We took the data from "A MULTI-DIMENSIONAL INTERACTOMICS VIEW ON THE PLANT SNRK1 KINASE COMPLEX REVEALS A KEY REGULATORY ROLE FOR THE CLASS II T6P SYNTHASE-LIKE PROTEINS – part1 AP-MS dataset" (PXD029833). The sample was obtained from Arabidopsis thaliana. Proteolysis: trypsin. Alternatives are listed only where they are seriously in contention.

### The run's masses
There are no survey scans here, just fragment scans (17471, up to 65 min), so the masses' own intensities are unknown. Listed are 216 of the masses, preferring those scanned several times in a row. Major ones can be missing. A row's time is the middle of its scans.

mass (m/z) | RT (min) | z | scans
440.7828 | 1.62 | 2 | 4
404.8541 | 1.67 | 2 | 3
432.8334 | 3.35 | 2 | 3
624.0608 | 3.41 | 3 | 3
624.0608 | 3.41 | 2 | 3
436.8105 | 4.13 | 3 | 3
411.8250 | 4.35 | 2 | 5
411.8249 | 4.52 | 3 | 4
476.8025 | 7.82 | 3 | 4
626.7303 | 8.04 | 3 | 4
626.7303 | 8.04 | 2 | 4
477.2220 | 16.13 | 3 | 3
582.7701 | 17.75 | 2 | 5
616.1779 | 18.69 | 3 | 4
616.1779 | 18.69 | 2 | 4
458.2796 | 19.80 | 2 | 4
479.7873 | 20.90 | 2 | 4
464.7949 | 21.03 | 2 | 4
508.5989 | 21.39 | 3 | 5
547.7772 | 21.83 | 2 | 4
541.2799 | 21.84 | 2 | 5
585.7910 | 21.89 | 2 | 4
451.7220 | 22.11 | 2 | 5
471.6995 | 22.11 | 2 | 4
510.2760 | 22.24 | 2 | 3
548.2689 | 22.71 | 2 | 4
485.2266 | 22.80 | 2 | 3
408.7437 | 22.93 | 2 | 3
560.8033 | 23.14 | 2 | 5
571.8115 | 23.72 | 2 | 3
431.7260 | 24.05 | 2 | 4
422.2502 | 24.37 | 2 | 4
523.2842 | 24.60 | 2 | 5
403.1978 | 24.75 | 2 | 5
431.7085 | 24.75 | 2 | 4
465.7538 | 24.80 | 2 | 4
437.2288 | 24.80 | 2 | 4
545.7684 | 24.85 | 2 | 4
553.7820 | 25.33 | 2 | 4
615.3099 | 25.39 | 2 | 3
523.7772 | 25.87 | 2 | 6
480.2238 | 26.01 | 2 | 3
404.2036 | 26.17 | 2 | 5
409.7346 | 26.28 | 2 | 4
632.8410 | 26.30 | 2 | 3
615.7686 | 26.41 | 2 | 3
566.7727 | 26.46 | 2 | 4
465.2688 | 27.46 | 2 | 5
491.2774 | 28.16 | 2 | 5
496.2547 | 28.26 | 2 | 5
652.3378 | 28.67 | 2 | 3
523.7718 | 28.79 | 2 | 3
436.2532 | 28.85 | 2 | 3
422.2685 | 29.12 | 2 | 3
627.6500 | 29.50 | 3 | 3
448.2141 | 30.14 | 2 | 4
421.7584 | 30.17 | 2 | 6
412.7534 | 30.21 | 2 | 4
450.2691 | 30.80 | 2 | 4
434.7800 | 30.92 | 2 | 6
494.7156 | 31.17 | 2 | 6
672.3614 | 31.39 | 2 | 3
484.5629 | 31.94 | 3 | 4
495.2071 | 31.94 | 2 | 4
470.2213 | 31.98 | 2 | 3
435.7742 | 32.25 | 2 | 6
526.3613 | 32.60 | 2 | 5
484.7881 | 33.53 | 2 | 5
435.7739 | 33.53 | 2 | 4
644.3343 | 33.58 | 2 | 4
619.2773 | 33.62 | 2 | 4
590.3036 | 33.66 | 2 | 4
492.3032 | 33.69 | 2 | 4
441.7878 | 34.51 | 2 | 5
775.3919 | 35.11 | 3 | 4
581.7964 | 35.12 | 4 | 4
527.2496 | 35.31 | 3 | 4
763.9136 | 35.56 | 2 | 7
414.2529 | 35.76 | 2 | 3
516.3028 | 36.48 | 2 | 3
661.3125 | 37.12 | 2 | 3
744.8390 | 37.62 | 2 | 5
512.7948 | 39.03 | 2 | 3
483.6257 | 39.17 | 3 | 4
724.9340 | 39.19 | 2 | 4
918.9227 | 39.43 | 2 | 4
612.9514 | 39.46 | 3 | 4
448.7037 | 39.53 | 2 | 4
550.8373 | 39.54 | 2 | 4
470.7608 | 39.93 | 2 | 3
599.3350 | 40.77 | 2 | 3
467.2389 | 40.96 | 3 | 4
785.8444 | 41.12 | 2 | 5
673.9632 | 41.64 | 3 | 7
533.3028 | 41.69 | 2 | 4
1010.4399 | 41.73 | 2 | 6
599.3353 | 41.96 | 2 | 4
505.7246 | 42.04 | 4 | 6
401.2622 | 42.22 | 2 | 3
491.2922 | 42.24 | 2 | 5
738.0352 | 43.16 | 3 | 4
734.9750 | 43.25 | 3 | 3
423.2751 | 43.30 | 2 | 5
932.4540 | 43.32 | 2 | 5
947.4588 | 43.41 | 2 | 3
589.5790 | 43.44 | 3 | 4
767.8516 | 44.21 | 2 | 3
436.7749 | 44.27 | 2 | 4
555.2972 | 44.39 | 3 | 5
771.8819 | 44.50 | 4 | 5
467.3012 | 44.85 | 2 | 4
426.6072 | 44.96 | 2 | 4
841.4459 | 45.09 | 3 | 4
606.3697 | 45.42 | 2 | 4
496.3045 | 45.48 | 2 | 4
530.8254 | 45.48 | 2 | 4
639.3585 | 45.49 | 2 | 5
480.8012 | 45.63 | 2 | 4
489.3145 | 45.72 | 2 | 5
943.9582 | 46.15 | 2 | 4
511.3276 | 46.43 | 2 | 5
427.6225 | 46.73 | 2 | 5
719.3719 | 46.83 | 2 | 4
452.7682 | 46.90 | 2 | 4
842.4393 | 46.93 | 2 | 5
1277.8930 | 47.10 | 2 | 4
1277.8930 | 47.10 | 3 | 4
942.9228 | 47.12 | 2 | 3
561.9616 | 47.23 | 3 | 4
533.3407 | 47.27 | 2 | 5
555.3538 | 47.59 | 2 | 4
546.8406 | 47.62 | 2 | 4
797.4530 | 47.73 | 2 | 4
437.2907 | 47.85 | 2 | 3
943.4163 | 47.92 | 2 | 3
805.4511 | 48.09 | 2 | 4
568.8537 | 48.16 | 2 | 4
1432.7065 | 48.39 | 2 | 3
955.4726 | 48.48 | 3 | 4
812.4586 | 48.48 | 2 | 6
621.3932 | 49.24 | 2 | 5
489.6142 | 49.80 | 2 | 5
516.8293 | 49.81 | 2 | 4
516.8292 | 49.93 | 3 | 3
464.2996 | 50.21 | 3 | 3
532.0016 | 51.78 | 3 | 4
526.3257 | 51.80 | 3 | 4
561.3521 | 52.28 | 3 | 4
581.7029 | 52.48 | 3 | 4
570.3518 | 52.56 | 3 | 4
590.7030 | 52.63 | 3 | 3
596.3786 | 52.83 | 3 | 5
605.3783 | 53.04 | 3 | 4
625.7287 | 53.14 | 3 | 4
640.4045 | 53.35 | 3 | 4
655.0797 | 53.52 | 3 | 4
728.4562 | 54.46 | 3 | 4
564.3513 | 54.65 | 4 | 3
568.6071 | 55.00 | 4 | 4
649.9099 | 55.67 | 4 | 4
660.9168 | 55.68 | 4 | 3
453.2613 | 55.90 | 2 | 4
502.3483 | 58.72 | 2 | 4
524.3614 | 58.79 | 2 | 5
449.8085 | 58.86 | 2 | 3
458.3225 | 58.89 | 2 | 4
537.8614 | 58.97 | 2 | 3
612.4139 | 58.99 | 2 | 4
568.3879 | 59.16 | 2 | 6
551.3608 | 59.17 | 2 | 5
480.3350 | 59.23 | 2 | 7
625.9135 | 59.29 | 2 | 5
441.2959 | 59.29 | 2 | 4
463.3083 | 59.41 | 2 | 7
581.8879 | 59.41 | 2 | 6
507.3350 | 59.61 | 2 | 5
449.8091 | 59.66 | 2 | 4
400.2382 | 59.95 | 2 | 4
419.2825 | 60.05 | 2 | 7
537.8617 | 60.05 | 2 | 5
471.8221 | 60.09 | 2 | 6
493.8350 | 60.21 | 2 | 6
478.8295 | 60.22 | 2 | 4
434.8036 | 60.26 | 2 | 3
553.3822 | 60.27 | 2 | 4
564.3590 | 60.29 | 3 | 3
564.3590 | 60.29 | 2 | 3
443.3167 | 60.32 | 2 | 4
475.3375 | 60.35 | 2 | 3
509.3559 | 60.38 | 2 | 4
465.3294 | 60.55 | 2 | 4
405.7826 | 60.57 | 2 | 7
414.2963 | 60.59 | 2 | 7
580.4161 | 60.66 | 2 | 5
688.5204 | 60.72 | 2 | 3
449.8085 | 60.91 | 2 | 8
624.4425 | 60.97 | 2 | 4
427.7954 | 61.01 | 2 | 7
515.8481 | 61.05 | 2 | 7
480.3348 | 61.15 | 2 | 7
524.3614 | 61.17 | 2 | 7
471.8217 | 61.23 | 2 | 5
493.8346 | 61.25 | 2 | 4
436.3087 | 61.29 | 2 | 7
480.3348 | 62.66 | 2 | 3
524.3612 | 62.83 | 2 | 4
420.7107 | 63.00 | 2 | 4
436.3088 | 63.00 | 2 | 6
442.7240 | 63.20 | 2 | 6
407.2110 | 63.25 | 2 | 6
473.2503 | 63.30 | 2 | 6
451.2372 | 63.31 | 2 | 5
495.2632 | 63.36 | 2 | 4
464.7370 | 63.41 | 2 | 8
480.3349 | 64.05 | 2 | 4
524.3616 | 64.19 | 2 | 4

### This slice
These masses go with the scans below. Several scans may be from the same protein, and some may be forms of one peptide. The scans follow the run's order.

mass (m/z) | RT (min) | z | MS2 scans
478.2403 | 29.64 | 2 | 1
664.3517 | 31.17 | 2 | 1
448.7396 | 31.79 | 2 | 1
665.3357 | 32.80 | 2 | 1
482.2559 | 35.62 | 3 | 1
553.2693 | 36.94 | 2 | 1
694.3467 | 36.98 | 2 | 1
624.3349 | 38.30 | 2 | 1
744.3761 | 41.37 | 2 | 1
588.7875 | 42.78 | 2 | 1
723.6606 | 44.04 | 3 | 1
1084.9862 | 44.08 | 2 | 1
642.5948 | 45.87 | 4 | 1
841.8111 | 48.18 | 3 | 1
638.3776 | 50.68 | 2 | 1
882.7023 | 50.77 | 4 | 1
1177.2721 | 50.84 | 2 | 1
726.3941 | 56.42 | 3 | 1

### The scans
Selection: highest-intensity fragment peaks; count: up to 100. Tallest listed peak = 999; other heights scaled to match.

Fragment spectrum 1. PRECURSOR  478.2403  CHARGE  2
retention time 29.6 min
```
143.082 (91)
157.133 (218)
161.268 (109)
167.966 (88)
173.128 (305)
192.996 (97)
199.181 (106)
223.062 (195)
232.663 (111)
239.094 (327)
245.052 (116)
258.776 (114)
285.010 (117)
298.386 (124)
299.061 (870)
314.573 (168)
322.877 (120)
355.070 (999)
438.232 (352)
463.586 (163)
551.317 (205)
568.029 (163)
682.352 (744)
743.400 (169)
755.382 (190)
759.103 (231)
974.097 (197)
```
Ion assignments: y3 = 438.23, y4 = 551.32, y5 = 682.35, b2 = 143.08
Leading candidate: AAMMLYQK (0.98)

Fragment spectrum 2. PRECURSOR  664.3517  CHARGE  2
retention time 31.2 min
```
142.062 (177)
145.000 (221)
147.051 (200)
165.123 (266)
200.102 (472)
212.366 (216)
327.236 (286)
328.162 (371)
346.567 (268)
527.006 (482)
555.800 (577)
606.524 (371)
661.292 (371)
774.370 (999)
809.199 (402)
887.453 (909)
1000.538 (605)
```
Ion assignments: y5 = 661.29, y6 = 774.37, y7 = 887.45, y8 = 1000.54, b2 = 200.10, b3 = 328.16, y9-H2O++ = 555.80
Leading candidate: AQQLLLNDQER (0.99)

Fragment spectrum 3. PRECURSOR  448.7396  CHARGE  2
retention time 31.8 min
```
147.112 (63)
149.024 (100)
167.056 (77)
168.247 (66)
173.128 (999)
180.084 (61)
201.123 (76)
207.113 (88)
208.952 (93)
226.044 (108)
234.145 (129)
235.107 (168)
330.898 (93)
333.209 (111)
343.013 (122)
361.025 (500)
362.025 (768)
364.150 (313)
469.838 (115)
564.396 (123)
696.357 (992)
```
Ion assignments: y1 = 147.11, y2 = 234.15, y3 = 333.21, y6 = 696.36, b2 = 201.12, a2 = 173.13, internal-SF-CO = 207.11, internal-SF = 235.11, internal-SFE = 364.15
Leading candidate: SISFEVSK (0.90)

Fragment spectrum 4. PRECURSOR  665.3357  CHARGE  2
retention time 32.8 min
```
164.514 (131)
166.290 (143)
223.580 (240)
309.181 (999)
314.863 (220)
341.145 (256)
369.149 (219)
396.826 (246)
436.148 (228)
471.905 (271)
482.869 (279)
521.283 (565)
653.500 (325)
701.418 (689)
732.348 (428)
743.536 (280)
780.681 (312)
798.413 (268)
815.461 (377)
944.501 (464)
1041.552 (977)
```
Ion assignments: y7 = 701.42, y8 = 815.46, y9 = 944.50, y10 = 1041.55, y10++ = 521.28, internal-NPE = 341.15
Leading candidate: SSNPENPSSILGK (0.90)

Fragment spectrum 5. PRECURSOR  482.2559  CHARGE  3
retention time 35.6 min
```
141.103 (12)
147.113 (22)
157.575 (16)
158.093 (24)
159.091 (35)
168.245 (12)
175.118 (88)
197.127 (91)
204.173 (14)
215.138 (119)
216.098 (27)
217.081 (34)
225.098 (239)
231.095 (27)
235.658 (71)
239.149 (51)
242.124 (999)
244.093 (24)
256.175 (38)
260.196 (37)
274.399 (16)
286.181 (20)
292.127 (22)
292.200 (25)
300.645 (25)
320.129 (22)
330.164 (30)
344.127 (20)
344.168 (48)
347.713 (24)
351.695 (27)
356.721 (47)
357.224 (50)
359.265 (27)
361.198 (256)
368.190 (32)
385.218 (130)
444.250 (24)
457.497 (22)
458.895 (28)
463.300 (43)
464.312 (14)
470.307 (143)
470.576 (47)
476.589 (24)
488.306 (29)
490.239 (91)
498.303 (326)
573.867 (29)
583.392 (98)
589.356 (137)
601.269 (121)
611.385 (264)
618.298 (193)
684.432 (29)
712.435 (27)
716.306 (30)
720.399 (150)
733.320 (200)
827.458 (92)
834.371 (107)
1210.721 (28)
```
Ion assignments: y1 = 175.12, y2 = 361.20, y3 = 490.24, y4 = 618.30, y5 = 733.32, y6 = 834.37, b2 = 256.18, b3 = 385.22, b4 = 498.30, b5 = 611.39, b6 = 712.44, b6++ = 356.72, b7 = 827.46, y1-NH3 = 158.09, y2-NH3 = 344.17, y4-NH3 = 601.27, y4-H2O++ = 300.65, b2-NH3 = 239.15, b3-NH3 = 368.19, b6-H2O++ = 347.71, a3 = 357.22, a4 = 470.31, a5 = 583.39, internal-LT-H2O = 197.13, internal-LT = 215.14, internal-DQ-CO = 216.10, internal-TD = 217.08, internal-DQ = 244.09, internal-LTD = 330.16, Imm-W = 159.09
Leading candidate: VREILTDQEWR (0.99)

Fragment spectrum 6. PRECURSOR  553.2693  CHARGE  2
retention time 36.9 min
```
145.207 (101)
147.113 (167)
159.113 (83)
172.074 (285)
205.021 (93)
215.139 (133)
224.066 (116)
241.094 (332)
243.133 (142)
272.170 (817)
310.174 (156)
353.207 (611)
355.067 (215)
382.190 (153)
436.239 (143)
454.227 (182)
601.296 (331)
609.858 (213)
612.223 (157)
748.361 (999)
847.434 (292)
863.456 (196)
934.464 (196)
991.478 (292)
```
Ion assignments: y1 = 147.11, y2 = 310.17, y4 = 454.23, y5 = 601.30, y6 = 748.36, y7 = 847.43, y8 = 934.46, y9 = 991.48, b2 = 172.07, b3-H2O = 241.09
Leading candidate: NGSVFFSGYK (0.99)

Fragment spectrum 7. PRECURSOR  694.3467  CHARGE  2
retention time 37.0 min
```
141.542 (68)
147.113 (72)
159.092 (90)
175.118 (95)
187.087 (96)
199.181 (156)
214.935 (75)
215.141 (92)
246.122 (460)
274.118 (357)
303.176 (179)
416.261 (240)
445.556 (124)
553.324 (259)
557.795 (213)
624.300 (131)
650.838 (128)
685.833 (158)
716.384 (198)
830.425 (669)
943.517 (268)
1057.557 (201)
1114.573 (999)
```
Ion assignments: y1 = 175.12, y2 = 303.18, y3 = 416.26, y4 = 553.32, y5 = 716.38, y6 = 830.43, y7 = 943.52, y8 = 1057.56, y9 = 1114.57, y9++ = 557.80, y10++ = 650.84, b2 = 274.12, a2 = 246.12, prec-NH3++ = 685.83, Imm-W = 159.09
Leading candidate: SWGNINYHLQR (0.99)

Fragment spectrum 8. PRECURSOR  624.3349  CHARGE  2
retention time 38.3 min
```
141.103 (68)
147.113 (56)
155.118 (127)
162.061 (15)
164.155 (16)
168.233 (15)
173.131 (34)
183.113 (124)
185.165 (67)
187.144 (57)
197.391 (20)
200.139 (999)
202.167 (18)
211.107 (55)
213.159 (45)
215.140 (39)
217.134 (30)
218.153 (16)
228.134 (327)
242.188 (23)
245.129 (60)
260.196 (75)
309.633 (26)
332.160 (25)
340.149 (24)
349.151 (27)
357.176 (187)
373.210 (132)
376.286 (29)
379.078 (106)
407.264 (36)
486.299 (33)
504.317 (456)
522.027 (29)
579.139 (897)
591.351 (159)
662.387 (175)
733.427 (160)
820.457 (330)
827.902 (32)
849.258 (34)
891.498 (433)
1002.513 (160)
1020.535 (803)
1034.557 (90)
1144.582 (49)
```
Ion assignments: y1 = 147.11, y2 = 260.20, y3 = 407.26, y4 = 504.32, y5 = 591.35, y6 = 662.39, y7 = 733.43, y8 = 820.46, y9 = 891.50, y10 = 1020.54, b2 = 228.13, b3 = 357.18, y2-H2O = 242.19, b2-NH3 = 211.11, b3-NH3 = 340.15, a2 = 200.14, internal-PF-CO = 217.13, internal-PF = 245.13, internal-SPF = 332.16
Leading candidate: NIEASAASPFLK (0.99)

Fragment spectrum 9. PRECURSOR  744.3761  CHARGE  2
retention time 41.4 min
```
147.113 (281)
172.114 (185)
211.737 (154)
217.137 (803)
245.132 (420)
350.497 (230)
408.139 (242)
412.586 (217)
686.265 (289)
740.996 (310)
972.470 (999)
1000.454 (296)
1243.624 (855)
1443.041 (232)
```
Ion assignments: y1 = 147.11, y8 = 972.47, y11 = 1243.62, b2 = 245.13, a2 = 217.14, internal-DEY = 408.14
Leading candidate: MIASLGVDEYYVK (0.90)

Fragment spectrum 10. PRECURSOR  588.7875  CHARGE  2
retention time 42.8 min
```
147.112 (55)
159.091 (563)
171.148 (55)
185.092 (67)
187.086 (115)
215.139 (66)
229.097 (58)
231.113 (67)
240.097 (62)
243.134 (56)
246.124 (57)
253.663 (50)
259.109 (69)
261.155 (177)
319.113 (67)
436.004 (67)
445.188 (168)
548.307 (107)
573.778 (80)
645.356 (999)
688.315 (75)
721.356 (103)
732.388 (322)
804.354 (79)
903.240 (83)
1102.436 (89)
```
Ion assignments: y1 = 147.11, y2 = 261.16, y5 = 548.31, y6 = 645.36, y7 = 732.39, b2 = 259.11, b3 = 445.19, a2 = 231.11, internal-SP = 185.09, Imm-W = 159.09
Leading candidate: (pyro)-QFWSPSSINK (0.99)

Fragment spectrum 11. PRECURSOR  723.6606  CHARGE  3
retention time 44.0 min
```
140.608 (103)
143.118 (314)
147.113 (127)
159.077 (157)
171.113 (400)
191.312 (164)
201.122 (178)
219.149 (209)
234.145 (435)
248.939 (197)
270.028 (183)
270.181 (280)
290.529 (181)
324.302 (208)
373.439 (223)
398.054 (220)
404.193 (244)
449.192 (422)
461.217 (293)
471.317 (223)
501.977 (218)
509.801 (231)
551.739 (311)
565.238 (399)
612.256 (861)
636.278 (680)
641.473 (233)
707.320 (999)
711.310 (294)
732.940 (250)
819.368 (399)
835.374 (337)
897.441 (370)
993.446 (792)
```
Ion assignments: y1 = 147.11, y2 = 234.15, y5 = 565.24, y6 = 636.28, y7 = 707.32, y8 = 835.37, y10 = 993.45, b2 = 171.11, b3 = 270.18, a2 = 143.12, internal-AS = 159.08, internal-VT = 201.12
Leading candidate: GLVTMEDVEMASAQAASEDSK (0.90)

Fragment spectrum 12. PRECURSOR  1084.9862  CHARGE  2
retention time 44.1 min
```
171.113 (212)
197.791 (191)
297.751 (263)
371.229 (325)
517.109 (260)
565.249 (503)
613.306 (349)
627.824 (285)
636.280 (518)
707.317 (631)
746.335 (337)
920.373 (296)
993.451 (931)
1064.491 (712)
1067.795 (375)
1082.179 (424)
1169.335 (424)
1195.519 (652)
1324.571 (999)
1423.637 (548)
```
Same neutral mass as scan 11, at another charge and at about the same time. Shared peaks include that scan's b2, y5, y6, y7 and y10.
Ion assignments: y5 = 565.25, y6 = 636.28, y7 = 707.32, y10 = 993.45, y11 = 1064.49, y12 = 1195.52, y13 = 1324.57, y14 = 1423.64, b2 = 171.11, b4 = 371.23, b7 = 746.34, b6-H2O = 613.31
Leading candidate: GLVTMEDVEMASAQAASEDSK (0.99)

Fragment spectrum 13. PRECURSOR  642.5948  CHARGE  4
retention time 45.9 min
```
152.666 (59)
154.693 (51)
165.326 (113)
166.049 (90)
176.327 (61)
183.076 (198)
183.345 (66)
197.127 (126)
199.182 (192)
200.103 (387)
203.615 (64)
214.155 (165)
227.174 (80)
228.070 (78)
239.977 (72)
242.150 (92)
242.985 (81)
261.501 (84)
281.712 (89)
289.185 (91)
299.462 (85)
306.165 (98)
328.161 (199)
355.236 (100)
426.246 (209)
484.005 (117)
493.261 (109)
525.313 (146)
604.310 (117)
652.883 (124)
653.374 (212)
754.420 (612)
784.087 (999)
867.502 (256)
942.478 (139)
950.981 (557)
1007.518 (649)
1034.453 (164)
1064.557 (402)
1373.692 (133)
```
Ion assignments: y3 = 289.19, y4 = 426.25, y5 = 525.31, y6 = 653.37, y7 = 754.42, y8 = 867.50, y16++ = 950.98, y17++ = 1007.52, b2 = 200.10, b3 = 328.16, b20+++ = 784.09, y16-NH3++ = 942.48, b2-NH3 = 183.08, internal-LL-CO = 199.18, internal-QL-CO = 214.16, internal-LL = 227.17, internal-QL = 242.15, internal-QLL = 355.24
Leading candidate: AQQLLLNDQERDYILTQVHAAK (0.99)

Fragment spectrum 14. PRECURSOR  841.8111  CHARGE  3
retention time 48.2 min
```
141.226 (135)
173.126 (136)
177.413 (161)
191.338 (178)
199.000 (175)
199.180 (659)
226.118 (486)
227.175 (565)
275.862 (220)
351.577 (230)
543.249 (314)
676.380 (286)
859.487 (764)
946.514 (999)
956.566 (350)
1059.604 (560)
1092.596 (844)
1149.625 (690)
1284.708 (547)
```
Ion assignments: y7 = 859.49, y8 = 946.51, y9 = 1059.60, y11 = 1284.71, y19++ = 1092.60, b2 = 227.18, a2 = 199.18, internal-PQ = 226.12
Leading candidate: LLIGTLSHEKFPQLSTEIVLER (0.90)

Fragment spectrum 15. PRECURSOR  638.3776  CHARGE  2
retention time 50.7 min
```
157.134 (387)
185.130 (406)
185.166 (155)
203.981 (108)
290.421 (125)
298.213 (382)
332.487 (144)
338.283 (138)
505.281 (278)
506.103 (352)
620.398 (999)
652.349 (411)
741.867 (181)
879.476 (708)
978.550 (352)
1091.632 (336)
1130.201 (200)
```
Ion assignments: y5 = 505.28, y6 = 652.35, y8 = 879.48, y9 = 978.55, y10 = 1091.63, b2 = 185.13, b3 = 298.21, a2 = 157.13
Leading candidate: AILVNIFGGIMK (0.90)

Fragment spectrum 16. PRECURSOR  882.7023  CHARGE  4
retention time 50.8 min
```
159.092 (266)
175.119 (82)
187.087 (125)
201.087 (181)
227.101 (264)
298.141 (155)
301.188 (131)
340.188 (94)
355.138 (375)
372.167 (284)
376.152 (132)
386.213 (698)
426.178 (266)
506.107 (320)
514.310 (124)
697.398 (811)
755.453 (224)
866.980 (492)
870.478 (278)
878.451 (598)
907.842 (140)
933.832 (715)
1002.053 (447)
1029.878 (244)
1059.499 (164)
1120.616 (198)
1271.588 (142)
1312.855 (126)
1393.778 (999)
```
Ion assignments: y1 = 175.12, y4 = 386.21, y5 = 514.31, y7 = 755.45, y8 = 870.48, y13 = 1393.78, y13++ = 697.40, y16++ = 866.98, y20++ = 1002.05, b3 = 372.17, b3-NH3 = 355.14, b4-NH3 = 426.18, b21-NH3++ = 1059.50, prec-NH3++++ = 878.45, internal-AE = 201.09, internal-PE = 227.10, internal-APE = 298.14, internal-PEI = 340.19, internal-PYD = 376.15, Imm-W = 159.09
Leading candidate: QGWAESAPYDAIHVGAAAPEIPEALIDQLKPGGR (0.90)

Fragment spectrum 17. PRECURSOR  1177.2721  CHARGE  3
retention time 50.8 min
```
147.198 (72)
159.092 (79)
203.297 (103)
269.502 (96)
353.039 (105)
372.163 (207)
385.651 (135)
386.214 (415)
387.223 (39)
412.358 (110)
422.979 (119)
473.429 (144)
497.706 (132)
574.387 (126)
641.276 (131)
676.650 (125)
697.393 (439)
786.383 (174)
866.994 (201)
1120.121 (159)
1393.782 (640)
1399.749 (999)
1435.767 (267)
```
Ion assignments: y4 = 386.21, y13 = 1393.78, y13++ = 697.39, y16++ = 866.99, y22++ = 1120.12, y27++ = 1399.75, b3 = 372.16, b6-H2O = 641.28, Imm-W = 159.09
Leading candidate: QGWAESAPYDAIHVGAAAPEIPEALIDQLKPGGR isolated at M+2 (0.60)

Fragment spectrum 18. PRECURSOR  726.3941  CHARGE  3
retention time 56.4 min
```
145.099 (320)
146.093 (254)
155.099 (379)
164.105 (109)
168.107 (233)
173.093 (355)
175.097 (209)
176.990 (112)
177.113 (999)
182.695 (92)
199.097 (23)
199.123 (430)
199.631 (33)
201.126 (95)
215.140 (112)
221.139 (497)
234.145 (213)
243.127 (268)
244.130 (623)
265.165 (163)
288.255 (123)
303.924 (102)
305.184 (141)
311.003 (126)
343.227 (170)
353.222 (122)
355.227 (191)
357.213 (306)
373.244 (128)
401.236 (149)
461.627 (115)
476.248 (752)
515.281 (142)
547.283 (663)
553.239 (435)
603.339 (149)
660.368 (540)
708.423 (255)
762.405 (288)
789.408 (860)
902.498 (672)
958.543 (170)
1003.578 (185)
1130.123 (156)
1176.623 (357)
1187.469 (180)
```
Ion assignments: y2 = 234.15, y3 = 305.18, y5 = 476.25, y6 = 547.28, y7 = 660.37, y8 = 789.41, y9 = 902.50, b2 = 173.09, b3 = 244.13, b4 = 357.21, b7 = 762.41, b11 = 1176.62, a2 = 145.10, internal-LT = 215.14
Leading candidate: TAAILEYLTAEVLELAGNASK (0.99)

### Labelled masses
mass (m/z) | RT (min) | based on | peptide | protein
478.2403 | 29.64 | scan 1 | AAMMLYQK | RNA exonuclease 4 (Q8LAA0)
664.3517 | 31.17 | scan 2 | AQQLLLNDQER | Chaperone DnaJ-domain superfamily protein (Q9C580)
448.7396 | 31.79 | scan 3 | SISFEVSK | Uncharacterized protein (A0A178WJA1) (or a close relative)
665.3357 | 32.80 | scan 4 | SSNPENPSSILGK | RNA exonuclease 4 (Q8LAA0)
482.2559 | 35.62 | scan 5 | VREILTDQEWR | Chaperone DnaJ-domain superfamily protein (Q9C580)
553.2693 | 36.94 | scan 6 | NGSVFFSGYK | HDT3
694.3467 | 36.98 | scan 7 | SWGNINYHLQR | hypothetical protein (A0A7G2DYW4)
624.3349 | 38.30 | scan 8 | NIEASAASPFLK | PIMT1
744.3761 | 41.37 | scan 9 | MIASLGVDEYYVK | Uncharacterized protein (A0A178WJA1)
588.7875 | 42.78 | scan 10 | (pyro)-QFWSPSSINK | PIMT1
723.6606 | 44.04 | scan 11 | GLVTMEDVEMASAQAASEDSK | At1g08580 (Q9FRS7)
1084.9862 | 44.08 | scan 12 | GLVTMEDVEMASAQAASEDSK | At1g08580 (Q9FRS7)
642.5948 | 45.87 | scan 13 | AQQLLLNDQERDYILTQVHAAK | Chaperone DnaJ-domain superfamily protein (Q9C580)
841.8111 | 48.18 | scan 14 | LLIGTLSHEKFPQLSTEIVLER | HDT3
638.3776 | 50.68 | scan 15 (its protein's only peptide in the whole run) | AILVNIFGGIMK | At2g20420 (rests on one peptide)
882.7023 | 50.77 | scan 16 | QGWAESAPYDAIHVGAAAPEIPEALIDQLKPGGR | a variant or close relative of PIMT1
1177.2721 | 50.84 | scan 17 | QGWAESAPYDAIHVGAAAPEIPEALIDQLKPGGR isolated at M+2 (uncertain) | a variant or close relative of PIMT1, if the peptide is right
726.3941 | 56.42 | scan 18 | TAAILEYLTAEVLELAGNASK | At1g52740

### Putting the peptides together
- Scans 1 and 4: 2 peptides of RNA exonuclease 4 (At3g15080, Q8LAA0). These scans cover residues 42-54 and 226-233 of its 275 residues.
- Scans 2, 5 and 13: 3 peptides of Chaperone DnaJ-domain superfamily protein (At5g22080, Q9C580). These scans cover residues 85-106 and 152-162 of its 246 residues.
- Scans 3 and 9: 2 peptides of Uncharacterized protein (AXX17_At1g54970, A0A178WJA1). These scans cover residues 196-203 and 311-323 of its 377 residues. 1 of the peptides could also come from a close relative.
- Scans 6 and 14: 2 peptides of Histone deacetylase HDT3 (HDT3, Q9LZR5). These scans cover residues 53-74 and 84-93 of its 294 residues.
- Scans 8, 10 and 16: 3 peptides of Protein-L-isoaspartate O-methyltransferase 1 (PIMT1, Q42539) or of its close relatives. Scan 17 may belong here too.